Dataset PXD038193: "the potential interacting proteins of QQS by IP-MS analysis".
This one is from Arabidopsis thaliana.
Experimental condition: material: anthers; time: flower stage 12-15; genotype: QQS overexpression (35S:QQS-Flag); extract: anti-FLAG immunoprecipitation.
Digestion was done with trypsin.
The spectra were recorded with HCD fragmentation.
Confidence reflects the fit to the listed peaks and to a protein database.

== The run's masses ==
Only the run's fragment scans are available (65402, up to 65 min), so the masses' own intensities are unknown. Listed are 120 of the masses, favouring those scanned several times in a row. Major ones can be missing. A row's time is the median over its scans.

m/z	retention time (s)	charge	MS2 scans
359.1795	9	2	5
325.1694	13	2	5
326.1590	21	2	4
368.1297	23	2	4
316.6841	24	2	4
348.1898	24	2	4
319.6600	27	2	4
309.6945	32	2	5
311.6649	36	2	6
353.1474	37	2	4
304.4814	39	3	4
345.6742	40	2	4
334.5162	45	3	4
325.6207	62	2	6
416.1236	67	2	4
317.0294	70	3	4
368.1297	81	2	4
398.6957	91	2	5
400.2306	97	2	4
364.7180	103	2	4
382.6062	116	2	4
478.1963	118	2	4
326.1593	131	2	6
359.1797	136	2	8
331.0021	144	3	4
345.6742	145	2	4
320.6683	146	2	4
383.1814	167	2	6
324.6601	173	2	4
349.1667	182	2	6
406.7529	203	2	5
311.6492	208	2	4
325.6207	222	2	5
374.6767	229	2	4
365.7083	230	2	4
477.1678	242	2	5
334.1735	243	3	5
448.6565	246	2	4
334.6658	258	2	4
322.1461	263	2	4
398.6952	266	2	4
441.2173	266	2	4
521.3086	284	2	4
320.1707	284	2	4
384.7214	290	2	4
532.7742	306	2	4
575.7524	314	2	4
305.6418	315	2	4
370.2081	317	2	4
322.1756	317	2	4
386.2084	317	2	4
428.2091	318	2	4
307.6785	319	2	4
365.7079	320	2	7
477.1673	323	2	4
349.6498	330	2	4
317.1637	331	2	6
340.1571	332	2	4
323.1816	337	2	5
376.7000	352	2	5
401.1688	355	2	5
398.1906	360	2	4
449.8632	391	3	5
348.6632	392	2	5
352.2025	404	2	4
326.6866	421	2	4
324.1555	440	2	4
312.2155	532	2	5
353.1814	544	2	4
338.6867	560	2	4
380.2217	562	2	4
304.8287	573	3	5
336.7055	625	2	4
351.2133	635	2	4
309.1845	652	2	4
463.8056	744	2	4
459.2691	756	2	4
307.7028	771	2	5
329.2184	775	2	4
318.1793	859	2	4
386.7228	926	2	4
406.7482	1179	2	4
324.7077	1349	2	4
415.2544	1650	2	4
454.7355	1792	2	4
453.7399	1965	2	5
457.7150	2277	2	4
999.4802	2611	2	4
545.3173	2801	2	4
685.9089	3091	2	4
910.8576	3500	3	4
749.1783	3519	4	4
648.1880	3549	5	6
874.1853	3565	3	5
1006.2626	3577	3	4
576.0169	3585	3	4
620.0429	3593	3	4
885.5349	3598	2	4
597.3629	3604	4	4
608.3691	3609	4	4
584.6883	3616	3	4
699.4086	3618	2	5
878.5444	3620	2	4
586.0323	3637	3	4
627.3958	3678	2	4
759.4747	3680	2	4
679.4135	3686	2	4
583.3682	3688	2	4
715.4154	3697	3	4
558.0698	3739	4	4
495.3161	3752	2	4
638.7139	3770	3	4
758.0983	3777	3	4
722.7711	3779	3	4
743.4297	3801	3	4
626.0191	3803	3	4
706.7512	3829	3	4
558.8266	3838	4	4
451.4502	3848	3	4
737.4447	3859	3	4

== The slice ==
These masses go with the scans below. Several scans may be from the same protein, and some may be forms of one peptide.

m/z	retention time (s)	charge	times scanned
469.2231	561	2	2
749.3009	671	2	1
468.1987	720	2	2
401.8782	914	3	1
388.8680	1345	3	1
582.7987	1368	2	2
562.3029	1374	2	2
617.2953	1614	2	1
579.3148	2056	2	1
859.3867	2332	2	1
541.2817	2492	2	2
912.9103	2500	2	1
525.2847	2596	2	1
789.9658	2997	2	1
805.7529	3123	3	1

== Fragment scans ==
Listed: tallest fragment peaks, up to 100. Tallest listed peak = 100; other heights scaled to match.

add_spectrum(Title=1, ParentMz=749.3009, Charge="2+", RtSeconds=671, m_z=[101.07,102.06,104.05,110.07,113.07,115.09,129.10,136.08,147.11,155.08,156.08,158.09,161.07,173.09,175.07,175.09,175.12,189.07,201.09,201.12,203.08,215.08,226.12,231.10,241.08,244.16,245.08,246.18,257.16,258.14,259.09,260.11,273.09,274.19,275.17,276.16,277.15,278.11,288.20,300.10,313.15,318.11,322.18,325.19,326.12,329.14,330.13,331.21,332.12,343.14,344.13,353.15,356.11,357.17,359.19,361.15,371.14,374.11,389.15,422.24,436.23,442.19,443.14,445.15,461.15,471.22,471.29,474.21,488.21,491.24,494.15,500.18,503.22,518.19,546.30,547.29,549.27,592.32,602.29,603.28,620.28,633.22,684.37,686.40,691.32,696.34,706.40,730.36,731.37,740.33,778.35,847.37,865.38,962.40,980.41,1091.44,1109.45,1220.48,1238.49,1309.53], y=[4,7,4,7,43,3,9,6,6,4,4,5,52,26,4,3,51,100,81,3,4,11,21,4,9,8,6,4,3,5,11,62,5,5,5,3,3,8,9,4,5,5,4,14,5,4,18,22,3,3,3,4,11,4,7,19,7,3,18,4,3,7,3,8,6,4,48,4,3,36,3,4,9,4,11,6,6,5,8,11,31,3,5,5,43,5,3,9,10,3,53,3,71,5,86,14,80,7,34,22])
Peaks accounted for:
m/z 175.12: y1 +R
m/z 274.19: y2 +V
m/z 331.21: y3 +G
m/z 491.24: y4 +C(+57.02)
m/z 620.28: y5 +E
m/z 691.32: y6 +A
m/z 778.35: y7 +S
m/z 865.38: y8 +S
m/z 980.41: y9 +D
m/z 1109.45: y10 +E
m/z 1238.49: y11 +E
m/z 1309.53: y12 +A
m/z 189.07: b2 +GM
m/z 260.11: b3 +A
m/z 389.15: b4 +E
m/z 518.19: b5 +E
m/z 633.22: b6 +D
m/z 158.09: y1-NH3
m/z 257.16: y2-NH3
m/z 474.21: y4-NH3
m/z 847.37: y8-H2O
m/z 962.40: y9-H2O
m/z 1091.44: y10-H2O
m/z 1220.48: y11-H2O
m/z 371.14: b4-H2O
m/z 500.18: b5-H2O
m/z 161.07: a2
m/z 361.15: a4
m/z 173.09: internal AE-CO
m/z 175.07: internal SS
m/z 175.09: internal MA-CO
m/z 201.09: internal AE
m/z 203.08: internal MA
m/z 231.10: internal EE-CO
m/z 241.08: internal EE-H2O
m/z 245.08: internal ED
m/z 259.09: internal EE
m/z 330.13: internal AEE
m/z 445.15: internal AEED
m/z 461.15: internal EEDS
m/z 102.06: imm E
m/z 104.05: imm M
Putative peptide: GMAEEDSSAEC(+57.02)GVR [very high, 99%]
From: Lipoxygenase 6, chloroplastic (LOX6, Q9CAG3)

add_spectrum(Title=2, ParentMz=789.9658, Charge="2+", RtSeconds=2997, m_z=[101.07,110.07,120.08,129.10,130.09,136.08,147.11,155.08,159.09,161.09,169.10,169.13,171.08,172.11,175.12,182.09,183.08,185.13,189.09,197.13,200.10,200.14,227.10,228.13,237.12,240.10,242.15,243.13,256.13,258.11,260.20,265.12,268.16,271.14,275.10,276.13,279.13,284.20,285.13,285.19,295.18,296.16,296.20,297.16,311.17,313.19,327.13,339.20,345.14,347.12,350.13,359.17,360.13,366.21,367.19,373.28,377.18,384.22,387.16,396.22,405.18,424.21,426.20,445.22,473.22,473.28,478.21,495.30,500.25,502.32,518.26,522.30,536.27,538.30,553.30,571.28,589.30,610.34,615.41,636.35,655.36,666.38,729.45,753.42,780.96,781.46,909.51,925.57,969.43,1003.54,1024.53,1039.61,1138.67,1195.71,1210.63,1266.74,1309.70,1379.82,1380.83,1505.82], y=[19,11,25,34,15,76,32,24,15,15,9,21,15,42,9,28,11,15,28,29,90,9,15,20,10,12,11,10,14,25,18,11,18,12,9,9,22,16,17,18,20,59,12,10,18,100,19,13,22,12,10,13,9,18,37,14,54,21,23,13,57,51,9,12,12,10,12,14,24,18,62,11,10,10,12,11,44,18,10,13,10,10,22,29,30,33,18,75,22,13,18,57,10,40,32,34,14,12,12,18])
Peaks accounted for:
m/z 147.11: y1 +K
m/z 260.20: y2 +L
m/z 373.28: y3 +L
m/z 502.32: y4 +E
m/z 615.41: y5 +I
m/z 729.45: y6 +N
m/z 925.57: y8 +PV
m/z 1039.61: y9 +N
m/z 1195.71: y11 +GV
m/z 1266.74: y12 +A
m/z 1379.82: y13 +L
m/z 200.10: b2 +QA
m/z 313.19: b3 +L
m/z 384.22: b4 +A
m/z 129.10: y1-H2O
m/z 130.09: y1-NH3
m/z 182.09: b2-H2O
m/z 183.08: b2-NH3
m/z 295.18: b3-H2O
m/z 296.16: b3-NH3
m/z 366.21: b4-H2O
m/z 367.19: b4-NH3
m/z 424.21: b5-NH3
m/z 522.30: b6-H2O
m/z 636.35: b7-H2O
m/z 101.07: a1
m/z 172.11: a2
m/z 285.19: a3
m/z 780.96: parent-H2O^2
m/z 781.46: parent-NH3^2
m/z 169.13: internal PV-CO
m/z 185.13: internal AL
m/z 197.13: internal PV
m/z 200.14: internal NI-CO
m/z 228.13: internal NI
m/z 242.15: internal LAG
m/z 243.13: internal IE
m/z 271.14: internal GVN
m/z 311.17: internal VNP
m/z 666.38: internal PVNIEL
m/z 1380.83: y13+i
Putative peptide: QALAGVNPVNIELLK [very high, 99%]
From: Lipoxygenase 6, chloroplastic (LOX6, Q9CAG3)

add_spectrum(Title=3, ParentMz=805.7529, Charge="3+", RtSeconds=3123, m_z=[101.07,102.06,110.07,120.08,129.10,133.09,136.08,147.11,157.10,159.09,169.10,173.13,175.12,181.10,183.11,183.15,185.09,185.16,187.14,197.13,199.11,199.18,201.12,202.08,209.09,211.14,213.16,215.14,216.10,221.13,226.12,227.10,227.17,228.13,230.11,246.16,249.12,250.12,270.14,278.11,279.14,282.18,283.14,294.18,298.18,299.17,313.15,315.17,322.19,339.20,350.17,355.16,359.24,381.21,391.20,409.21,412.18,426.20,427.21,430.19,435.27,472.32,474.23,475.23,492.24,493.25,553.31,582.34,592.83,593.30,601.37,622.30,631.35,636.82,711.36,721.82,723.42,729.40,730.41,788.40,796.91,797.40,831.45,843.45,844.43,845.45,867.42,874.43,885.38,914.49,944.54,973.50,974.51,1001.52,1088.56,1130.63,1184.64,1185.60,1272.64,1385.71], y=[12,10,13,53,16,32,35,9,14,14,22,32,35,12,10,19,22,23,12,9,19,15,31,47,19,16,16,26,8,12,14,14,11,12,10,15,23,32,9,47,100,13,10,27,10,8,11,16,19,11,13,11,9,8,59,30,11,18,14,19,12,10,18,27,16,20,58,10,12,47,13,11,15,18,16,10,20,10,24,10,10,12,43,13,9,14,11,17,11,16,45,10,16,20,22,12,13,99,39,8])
Peaks accounted for:
m/z 175.12: y1 +R
m/z 246.16: y2 +A
m/z 359.24: y3 +I
m/z 472.32: y4 +I
m/z 601.37: y5 +E
m/z 730.41: y6 +E
m/z 831.45: y7 +T
m/z 944.54: y8 +L
m/z 1130.63: y10 +SV
m/z 202.08: b2 +SN
m/z 315.17: b3 +L
m/z 430.19: b4 +D
m/z 711.36: b7 +PAL
m/z 874.43: b8 +Y
m/z 844.43: y15-NH3^2
m/z 412.18: b4-H2O
m/z 101.07: imm Q
m/z 102.06: imm E
m/z 136.08: imm Y
Putative peptide: SNLDPALYGPQESVLTEEIIAR [low, 50%]; else SNLDPAIYGPQESVLTEEIIAR [low, 50%]
From: Lipoxygenase 6, chloroplastic (LOX6, Q9CAG3)

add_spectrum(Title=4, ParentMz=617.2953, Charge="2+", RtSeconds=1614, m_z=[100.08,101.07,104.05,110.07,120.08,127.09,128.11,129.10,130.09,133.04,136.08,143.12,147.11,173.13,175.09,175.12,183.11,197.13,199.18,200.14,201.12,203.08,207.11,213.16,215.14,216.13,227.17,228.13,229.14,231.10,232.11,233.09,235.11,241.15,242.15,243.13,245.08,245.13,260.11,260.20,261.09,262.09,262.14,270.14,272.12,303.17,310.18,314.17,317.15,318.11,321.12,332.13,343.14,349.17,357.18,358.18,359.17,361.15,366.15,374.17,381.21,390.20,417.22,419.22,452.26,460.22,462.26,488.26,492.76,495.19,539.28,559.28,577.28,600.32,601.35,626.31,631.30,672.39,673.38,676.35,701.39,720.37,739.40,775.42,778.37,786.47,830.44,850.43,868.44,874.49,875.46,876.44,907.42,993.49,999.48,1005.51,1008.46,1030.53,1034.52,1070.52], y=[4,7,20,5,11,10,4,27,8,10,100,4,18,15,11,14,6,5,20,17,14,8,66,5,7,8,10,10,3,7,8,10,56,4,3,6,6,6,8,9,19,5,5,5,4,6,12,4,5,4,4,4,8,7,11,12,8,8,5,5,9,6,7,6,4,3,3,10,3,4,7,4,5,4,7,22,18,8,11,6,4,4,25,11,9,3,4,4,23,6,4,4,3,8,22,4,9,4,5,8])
Peaks accounted for:
m/z 147.11: y1 +K
m/z 310.18: y2 +Y
m/z 381.21: y3 +A
m/z 539.28: y5 +SA
m/z 270.14: y5^2
m/z 626.31: y6 +S
m/z 739.40: y7 +L
m/z 868.44: y8 +E
m/z 999.48: y9 +M
m/z 1070.52: y10 +A
m/z 235.11: b2 +YA
m/z 366.15: b3 +M
m/z 495.19: b4 +E
m/z 129.10: y1-H2O
m/z 130.09: y1-NH3
m/z 850.43: y8-H2O
m/z 207.11: a2
m/z 173.13: internal LS-CO
m/z 175.09: internal AM-CO
m/z 183.11: internal LS-H2O
m/z 201.12: internal LS
m/z 203.08: internal AM
m/z 215.14: internal EL-CO
m/z 233.09: internal ME-CO
m/z 243.13: internal EL
m/z 261.09: internal ME
m/z 317.15: internal SSAA
m/z 332.13: internal AME
m/z 374.17: internal MEL
m/z 104.05: imm M
m/z 136.08: imm Y
Putative peptide: YAMELSSAAYK [very high, 99%]
From: Lipoxygenase 6, chloroplastic (LOX6, Q9CAG3)

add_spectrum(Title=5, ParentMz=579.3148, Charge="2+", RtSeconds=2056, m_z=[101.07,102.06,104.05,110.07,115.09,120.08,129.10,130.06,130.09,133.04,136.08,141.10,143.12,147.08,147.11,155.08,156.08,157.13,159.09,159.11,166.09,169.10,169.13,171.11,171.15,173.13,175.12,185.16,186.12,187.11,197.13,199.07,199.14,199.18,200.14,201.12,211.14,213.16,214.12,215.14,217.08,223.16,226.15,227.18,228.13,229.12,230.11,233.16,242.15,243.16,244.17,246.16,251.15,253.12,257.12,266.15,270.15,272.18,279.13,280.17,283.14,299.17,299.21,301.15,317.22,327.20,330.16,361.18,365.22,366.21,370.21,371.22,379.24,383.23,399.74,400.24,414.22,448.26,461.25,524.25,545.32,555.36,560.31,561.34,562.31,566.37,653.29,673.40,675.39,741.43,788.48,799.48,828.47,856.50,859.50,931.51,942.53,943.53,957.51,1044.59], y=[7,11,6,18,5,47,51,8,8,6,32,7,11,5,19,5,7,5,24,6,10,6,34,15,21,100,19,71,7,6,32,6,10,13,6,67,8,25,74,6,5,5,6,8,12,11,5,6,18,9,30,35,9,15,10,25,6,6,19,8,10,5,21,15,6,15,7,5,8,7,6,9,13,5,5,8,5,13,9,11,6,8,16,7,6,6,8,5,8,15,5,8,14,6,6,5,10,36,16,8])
Peaks accounted for:
m/z 147.11: y1 +K
m/z 244.17: y2 +P
m/z 545.32: y5 +MGL
m/z 741.43: y7 +PV
m/z 371.22: y7^2
m/z 828.47: y8 +S
m/z 957.51: y9 +E
m/z 201.12: b2 +SL
m/z 330.16: b3 +E
m/z 129.10: y1-H2O
m/z 130.09: y1-NH3
m/z 226.15: y2-H2O
m/z 173.13: a2
m/z 102.06: imm E
m/z 104.05: imm M
Putative peptide: SLESPVMGLPK [very high, 99%]
From: Lipoxygenase 6, chloroplastic (LOX6, Q9CAG3)

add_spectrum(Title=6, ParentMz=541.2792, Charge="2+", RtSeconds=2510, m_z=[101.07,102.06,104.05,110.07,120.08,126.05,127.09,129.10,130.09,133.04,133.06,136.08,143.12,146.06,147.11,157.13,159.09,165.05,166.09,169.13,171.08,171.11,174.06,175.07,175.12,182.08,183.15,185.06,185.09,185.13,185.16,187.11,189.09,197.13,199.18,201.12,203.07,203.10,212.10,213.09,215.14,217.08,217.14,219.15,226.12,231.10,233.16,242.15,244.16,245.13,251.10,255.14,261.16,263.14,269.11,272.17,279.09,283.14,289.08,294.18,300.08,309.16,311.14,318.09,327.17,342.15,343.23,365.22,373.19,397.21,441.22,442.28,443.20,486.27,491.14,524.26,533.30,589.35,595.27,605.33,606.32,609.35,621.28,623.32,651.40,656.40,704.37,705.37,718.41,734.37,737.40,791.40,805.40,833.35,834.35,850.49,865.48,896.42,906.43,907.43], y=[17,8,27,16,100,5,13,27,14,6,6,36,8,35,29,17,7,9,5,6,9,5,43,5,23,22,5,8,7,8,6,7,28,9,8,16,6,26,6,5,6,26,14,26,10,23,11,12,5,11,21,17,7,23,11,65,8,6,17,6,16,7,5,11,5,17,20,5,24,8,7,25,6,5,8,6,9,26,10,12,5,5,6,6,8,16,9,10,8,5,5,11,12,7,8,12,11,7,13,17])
Peaks accounted for:
m/z 147.11: y1 +K
m/z 343.23: y3 +PV
m/z 605.33: y5 +FD
m/z 718.41: y6 +I
m/z 865.48: y7 +F
m/z 217.08: b2 +SE
m/z 129.10: y1-H2O
m/z 130.09: y1-NH3
m/z 189.09: a2
m/z 102.06: imm E
m/z 120.08: imm F
Putative peptide: SEFIFDPVK [moderate, 75%]; else none of these [very low, 25%]
From: Formyltetrahydrofolate deformylase 1, mitochondrial (PURU1, Q93YQ3) (or a close relative), if the peptide is right

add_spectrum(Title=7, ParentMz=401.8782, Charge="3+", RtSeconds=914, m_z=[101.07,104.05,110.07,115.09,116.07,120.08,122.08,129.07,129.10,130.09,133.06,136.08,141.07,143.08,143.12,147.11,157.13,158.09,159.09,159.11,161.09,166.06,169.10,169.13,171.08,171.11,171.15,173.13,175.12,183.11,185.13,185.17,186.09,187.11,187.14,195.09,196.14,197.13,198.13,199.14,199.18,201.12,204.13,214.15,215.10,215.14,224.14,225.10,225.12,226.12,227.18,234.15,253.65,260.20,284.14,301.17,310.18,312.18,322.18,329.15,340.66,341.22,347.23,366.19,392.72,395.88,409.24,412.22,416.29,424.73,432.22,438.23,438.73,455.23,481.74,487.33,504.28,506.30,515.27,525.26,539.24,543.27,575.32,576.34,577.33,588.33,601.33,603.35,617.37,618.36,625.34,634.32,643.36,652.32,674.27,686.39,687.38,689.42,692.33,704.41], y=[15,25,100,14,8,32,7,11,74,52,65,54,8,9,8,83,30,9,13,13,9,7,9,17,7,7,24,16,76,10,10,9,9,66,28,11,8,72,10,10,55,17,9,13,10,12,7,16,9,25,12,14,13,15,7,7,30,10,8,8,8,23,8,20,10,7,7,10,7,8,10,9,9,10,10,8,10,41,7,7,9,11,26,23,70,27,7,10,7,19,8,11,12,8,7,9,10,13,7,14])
Peaks accounted for:
m/z 147.11: y1 +K
m/z 310.18: y2 +Y
m/z 409.24: y3 +V
m/z 506.30: y4 +P
m/z 253.65: y4^2
m/z 643.36: y5 +H
m/z 322.18: y5^2
m/z 438.23: y7^2 +TM
m/z 481.74: y8^2 +S
m/z 129.10: y1-H2O
m/z 130.09: y1-NH3
m/z 224.14: b2-H2O
m/z 225.12: b2-NH3
m/z 412.22: b4-H2O
m/z 340.66: b6-H2O^2
m/z 438.73: b8-H2O^2
m/z 101.07: a1
m/z 214.15: a2
m/z 395.88: parent-H2O^3
m/z 104.05: imm M
m/z 110.07: imm H
m/z 136.08: imm Y
Putative peptide: QLSTMHPVYK [very high, 99%]
From: Lipoxygenase 6, chloroplastic (LOX6, Q9CAG3)

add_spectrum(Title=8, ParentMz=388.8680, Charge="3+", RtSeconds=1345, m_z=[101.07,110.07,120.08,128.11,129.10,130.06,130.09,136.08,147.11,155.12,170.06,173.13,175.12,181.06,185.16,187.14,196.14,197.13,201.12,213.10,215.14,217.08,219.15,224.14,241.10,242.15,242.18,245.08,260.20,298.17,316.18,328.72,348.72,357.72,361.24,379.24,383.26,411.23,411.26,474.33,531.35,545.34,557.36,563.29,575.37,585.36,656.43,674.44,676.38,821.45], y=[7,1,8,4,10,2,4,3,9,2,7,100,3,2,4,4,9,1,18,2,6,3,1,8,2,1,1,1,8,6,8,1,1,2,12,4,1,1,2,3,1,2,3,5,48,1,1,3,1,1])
Peaks accounted for:
m/z 147.11: y1 +K
m/z 260.20: y2 +L
m/z 361.24: y3 +T
m/z 129.10: y1-H2O
m/z 130.09: y1-NH3
m/z 242.18: y2-H2O
m/z 101.07: imm Q
Putative peptide: M(+15.99)VQNISDTLK [moderate, 80%]; else none of these [very low, 20%]

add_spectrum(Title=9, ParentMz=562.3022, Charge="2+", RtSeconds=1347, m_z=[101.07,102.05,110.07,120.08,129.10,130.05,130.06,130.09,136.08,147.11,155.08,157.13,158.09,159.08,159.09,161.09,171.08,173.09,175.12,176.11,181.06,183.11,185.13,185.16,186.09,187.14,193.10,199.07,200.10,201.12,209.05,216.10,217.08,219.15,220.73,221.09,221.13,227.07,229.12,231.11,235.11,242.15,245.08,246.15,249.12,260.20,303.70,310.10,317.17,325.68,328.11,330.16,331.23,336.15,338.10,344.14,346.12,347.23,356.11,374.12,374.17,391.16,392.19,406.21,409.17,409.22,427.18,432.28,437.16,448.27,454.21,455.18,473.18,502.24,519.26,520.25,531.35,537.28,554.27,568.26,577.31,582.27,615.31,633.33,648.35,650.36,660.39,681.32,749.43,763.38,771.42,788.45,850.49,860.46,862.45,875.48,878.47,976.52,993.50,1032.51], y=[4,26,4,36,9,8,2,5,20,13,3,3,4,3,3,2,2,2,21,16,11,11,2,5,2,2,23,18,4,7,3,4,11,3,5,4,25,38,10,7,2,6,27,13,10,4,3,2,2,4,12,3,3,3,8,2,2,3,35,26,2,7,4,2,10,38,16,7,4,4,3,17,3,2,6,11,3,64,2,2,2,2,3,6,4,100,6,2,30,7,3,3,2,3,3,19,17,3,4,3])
Peaks accounted for:
m/z 147.11: y1 +K
m/z 260.20: y2 +L
m/z 331.23: y3 +A
m/z 432.28: y4 +T
m/z 531.35: y5 +V
m/z 660.39: y6 +E
m/z 788.45: y7 +Q
m/z 875.48: y8 +S
m/z 976.52: y9 +T
m/z 249.12: b2 +FT
m/z 336.15: b3 +S
m/z 129.10: y1-H2O
m/z 130.09: y1-NH3
m/z 771.42: y7-NH3
m/z 231.11: b2-H2O
m/z 221.13: a2
m/z 101.07: imm Q
m/z 102.05: imm E
m/z 120.08: imm F
Putative peptide: FTSQEVTALK [very high, 99%]
From: NIG (AXX17_At4g15140, A0A178V2M7)
Probable co-eluting peptide: EDEVLQYAR, charge 2, m/z 561.77; its peaks: y1 175.12, b2 245.08, y2 246.15, b3 374.12, y3 409.22, b4 473.18, y4 537.28, y5 650.36, y6 749.43, y7 878.47, y8 993.50

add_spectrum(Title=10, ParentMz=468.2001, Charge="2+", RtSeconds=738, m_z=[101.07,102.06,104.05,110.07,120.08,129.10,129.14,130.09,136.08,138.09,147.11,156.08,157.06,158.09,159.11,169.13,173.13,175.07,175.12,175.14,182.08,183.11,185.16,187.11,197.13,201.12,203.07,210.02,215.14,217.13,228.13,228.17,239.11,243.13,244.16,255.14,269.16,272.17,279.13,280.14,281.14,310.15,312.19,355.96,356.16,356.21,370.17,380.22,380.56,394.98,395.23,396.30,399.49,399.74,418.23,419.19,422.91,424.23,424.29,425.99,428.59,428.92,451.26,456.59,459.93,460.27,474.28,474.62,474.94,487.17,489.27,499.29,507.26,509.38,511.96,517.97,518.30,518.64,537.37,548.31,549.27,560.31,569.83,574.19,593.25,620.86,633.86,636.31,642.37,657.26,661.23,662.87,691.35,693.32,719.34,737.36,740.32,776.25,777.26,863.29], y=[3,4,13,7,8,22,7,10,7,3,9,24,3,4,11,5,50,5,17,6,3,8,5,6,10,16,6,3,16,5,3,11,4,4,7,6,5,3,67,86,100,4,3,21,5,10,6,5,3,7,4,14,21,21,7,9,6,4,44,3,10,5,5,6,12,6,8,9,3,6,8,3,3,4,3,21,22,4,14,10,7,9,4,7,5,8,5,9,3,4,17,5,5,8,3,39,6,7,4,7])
Peaks accounted for: no assignments
Putative peptide: no confident match

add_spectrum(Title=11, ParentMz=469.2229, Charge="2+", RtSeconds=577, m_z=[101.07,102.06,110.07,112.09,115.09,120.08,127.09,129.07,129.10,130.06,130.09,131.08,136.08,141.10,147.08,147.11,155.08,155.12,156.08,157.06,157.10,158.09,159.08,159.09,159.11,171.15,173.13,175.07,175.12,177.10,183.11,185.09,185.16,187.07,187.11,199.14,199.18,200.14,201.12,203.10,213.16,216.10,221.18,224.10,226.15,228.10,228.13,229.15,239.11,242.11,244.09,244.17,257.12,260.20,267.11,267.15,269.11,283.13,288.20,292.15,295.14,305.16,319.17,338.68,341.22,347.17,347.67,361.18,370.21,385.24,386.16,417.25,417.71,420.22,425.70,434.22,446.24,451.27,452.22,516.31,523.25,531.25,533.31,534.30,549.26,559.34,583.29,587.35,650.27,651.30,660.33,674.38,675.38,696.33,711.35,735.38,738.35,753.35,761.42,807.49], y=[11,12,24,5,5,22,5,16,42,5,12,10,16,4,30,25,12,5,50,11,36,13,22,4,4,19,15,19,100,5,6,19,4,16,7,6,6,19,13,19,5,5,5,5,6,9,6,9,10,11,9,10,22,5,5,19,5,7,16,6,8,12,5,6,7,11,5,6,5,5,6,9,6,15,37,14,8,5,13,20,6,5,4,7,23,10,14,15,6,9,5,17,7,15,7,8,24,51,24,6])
Peaks accounted for:
m/z 175.12: y1 +R
m/z 319.17: y3 +GS
m/z 420.22: y4 +T
m/z 549.26: y5 +E
m/z 696.33: y6 +F
m/z 753.35: y7 +G
m/z 425.70: y8^2 +P
m/z 185.09: b2 +SP
m/z 242.11: b3 +G
m/z 158.09: y1-NH3
m/z 531.25: y5-H2O
m/z 224.10: b3-H2O
m/z 157.10: a2
m/z 102.06: imm E
m/z 112.09: imm R-NH3
m/z 120.08: imm F
Putative peptide: SPGFETGSR [very high, 99%]
From: NIG (AXX17_At4g15140, A0A178V2M7)

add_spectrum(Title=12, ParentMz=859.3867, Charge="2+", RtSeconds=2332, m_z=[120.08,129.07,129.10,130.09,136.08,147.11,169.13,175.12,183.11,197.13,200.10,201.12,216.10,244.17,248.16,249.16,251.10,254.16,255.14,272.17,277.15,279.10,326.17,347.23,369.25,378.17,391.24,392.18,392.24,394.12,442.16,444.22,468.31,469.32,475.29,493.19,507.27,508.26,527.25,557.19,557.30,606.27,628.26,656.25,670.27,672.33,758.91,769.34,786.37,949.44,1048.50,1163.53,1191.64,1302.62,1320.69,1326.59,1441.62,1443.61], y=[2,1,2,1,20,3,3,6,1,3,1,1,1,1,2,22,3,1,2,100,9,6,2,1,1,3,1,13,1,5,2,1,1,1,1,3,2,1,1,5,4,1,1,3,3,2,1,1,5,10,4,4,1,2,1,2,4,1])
Peaks accounted for:
m/z 175.12: y1 +R
m/z 272.17: y2 +P
m/z 444.22: y4 +GD
m/z 557.30: y5 +L
m/z 672.33: y6 +D
m/z 786.37: y7 +N
m/z 949.44: y8 +Y
m/z 1048.50: y9 +V
m/z 1163.53: y10 +D
m/z 1326.59: y11 +Y
m/z 1441.62: y12 +D
m/z 277.15: b2 +IY
m/z 392.18: b3 +D
m/z 670.27: b5 +YD
m/z 769.34: b6 +V
m/z 254.16: y2-H2O
m/z 255.14: y2-NH3
m/z 249.16: a2
m/z 251.10: internal YD-CO
m/z 279.10: internal YD
m/z 378.17: internal YDV
m/z 394.12: internal DYD
m/z 442.16: internal YDY
m/z 493.19: internal DYDV
m/z 557.19: internal YDYD
m/z 136.08: imm Y
Putative peptide: IYDYDVYNDLGDPR [very high, 99%]
From: Lipoxygenase 6, chloroplastic (LOX6, Q9CAG3)

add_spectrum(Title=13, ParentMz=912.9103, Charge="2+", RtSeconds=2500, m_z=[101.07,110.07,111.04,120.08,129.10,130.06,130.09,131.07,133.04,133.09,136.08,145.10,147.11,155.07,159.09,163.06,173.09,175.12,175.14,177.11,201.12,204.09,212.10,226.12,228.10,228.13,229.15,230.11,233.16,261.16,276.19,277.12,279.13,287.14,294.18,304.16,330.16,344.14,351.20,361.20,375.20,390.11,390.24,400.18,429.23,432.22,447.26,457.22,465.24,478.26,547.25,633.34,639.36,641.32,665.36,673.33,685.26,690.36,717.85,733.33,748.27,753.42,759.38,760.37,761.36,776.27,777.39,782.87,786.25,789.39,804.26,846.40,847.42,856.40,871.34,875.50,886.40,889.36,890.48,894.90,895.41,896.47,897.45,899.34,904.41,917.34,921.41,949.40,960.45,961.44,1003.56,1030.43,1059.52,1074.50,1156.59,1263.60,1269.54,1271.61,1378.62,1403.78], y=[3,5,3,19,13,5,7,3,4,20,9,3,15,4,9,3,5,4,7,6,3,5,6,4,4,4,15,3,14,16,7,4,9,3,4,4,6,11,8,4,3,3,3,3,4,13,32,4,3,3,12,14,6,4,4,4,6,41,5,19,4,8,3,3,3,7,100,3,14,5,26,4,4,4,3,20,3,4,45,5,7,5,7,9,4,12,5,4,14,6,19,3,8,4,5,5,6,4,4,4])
Peaks accounted for:
m/z 147.11: y1 +K
m/z 261.16: y2 +N
m/z 375.20: y3 +N
m/z 432.22: y4 +G
m/z 547.25: y5 +D
m/z 733.33: y6 +W
m/z 846.40: y7 +I
m/z 960.45: y8 +N
m/z 1059.52: y9 +V
m/z 1263.60: y11 +GF
m/z 1378.62: y12 +D
m/z 173.09: b2 +AT
m/z 230.11: b3 +G
m/z 287.14: b4 +G
m/z 129.10: y1-H2O
m/z 130.09: y1-NH3
m/z 212.10: b3-H2O
m/z 748.27: b8-H2O
m/z 145.10: a2
m/z 120.08: imm F
m/z 133.04: imm C(cam)
m/z 159.09: imm W
Putative peptide: ATGGC(+57.02)DGFVNIWDGNNK [high, 90%]
From: Mitotic checkpoint protein BUB3.1 (BUB3.1, Q9LJN8)

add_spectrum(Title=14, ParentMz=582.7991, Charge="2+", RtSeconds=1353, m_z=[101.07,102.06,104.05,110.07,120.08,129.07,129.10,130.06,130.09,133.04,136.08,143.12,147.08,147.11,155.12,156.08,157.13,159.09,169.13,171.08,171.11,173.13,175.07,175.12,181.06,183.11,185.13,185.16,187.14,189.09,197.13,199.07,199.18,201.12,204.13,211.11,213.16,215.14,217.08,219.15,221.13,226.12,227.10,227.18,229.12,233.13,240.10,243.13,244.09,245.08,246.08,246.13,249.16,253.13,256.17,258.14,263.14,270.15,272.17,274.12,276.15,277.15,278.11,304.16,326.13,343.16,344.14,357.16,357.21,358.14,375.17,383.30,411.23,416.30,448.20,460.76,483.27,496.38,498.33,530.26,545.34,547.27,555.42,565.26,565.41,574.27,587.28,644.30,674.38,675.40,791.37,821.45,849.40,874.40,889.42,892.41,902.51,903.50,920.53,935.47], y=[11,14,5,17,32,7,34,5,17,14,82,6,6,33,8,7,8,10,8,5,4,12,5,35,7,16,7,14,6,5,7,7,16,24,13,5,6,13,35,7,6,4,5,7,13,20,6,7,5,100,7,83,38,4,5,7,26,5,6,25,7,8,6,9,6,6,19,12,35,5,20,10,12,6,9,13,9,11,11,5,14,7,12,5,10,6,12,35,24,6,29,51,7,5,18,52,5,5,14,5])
Peaks accounted for:
m/z 175.12: y1 +R
m/z 416.30: y3 +IK
m/z 545.34: y4 +E
m/z 674.38: y5 +E
m/z 821.45: y6 +F
m/z 411.23: y6^2
m/z 920.53: y7 +V
m/z 460.76: y7^2
m/z 245.08: b2 +DE
m/z 344.14: b3 +V
m/z 902.51: y7-H2O
m/z 903.50: y7-NH3
m/z 326.13: b3-H2O
m/z 217.08: a2
m/z 102.06: imm E
m/z 120.08: imm F
Putative peptide: DEVFEEIKR [very high, 99%]
From: Lipoxygenase 6, chloroplastic (LOX6, Q9CAG3)
Probable co-eluting peptide: C(+57.02)LTFGGPEER, charge 2, m/z 583.27; its peaks: b2 274.12, y2 304.16, b3 375.17, y4 530.26, y5 587.28, y6 644.30, y7 791.37, y8 892.41

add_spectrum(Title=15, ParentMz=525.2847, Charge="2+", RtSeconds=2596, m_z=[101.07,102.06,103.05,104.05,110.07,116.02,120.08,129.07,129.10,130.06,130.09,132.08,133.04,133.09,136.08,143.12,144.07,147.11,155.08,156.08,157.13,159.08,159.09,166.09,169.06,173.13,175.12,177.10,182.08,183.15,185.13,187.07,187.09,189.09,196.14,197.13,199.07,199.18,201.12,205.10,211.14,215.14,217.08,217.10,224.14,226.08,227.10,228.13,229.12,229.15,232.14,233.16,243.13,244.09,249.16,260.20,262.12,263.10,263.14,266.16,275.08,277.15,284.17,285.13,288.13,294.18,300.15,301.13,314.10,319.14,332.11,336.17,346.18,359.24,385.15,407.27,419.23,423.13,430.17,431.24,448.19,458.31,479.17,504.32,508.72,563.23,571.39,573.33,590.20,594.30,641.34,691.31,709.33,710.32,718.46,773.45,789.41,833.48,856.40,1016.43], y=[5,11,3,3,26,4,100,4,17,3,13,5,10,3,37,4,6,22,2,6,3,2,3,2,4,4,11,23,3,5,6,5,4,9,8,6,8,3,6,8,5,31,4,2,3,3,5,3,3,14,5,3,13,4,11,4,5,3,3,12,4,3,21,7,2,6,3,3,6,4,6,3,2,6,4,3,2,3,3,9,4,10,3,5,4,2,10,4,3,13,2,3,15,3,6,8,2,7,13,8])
Peaks accounted for:
m/z 175.12: y1 +R
m/z 359.24: y3 +LA
m/z 458.31: y4 +V
m/z 571.39: y5 +L
m/z 718.46: y6 +F
m/z 833.48: y7 +D
m/z 332.11: b3 +DTD
m/z 479.17: b4 +F
m/z 199.07: b2-H2O
m/z 314.10: b3-H2O
m/z 189.09: a2
m/z 120.08: imm F
Putative peptide: DTDFLVLAR [very high, 99%]
From: Formyltetrahydrofolate deformylase 1, mitochondrial (PURU1, Q93YQ3)
Probable co-eluting peptide: IEGFNC(+57.02)FDYFHK, charge 3, m/z 526.24; its peaks: y1 147.11, b2 243.13, y2 284.17, b3 300.15, y3 431.24, y4 594.30, y5 709.33, y6 856.40, y7 1016.43

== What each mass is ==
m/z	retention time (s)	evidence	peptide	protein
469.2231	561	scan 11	SPGFETGSR	NIG (A0A178V2M7)
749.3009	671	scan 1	GMAEEDSSAEC(+57.02)GVR	LOX6
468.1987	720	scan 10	unassigned	-
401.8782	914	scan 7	QLSTMHPVYK	LOX6
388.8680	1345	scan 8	M(+15.99)VQNISDTLK (uncertain)	-
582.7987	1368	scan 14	DEVFEEIKR	LOX6
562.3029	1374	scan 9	FTSQEVTALK	NIG (A0A178V2M7)
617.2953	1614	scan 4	YAMELSSAAYK	LOX6
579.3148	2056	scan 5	SLESPVMGLPK	LOX6
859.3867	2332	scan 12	IYDYDVYNDLGDPR	LOX6
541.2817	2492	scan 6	SEFIFDPVK (uncertain)	PURU1 (or a close relative), if the peptide is right
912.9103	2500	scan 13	ATGGC(+57.02)DGFVNIWDGNNK	BUB3.1
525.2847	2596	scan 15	DTDFLVLAR	PURU1
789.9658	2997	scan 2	QALAGVNPVNIELLK	LOX6
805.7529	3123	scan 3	SNLDPALYGPQESVLTEEIIAR (I or L uncertain)	LOX6

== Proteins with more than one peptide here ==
- Scans 1, 2, 3, 4, 5, 7, 12 and 14: 8 peptides of Lipoxygenase 6, chloroplastic (LOX6, Q9CAG3). These scans cover residues 134-144, 254-267, 315-323, 422-436, 442-463, 593-602, 638-648 and 666-679 of its 917 residues.
- Scans 9 and 11: 2 peptides of NIG (AXX17_At4g15140, A0A178V2M7). These scans cover residues 69-78 and 164-172 of its 602 residues.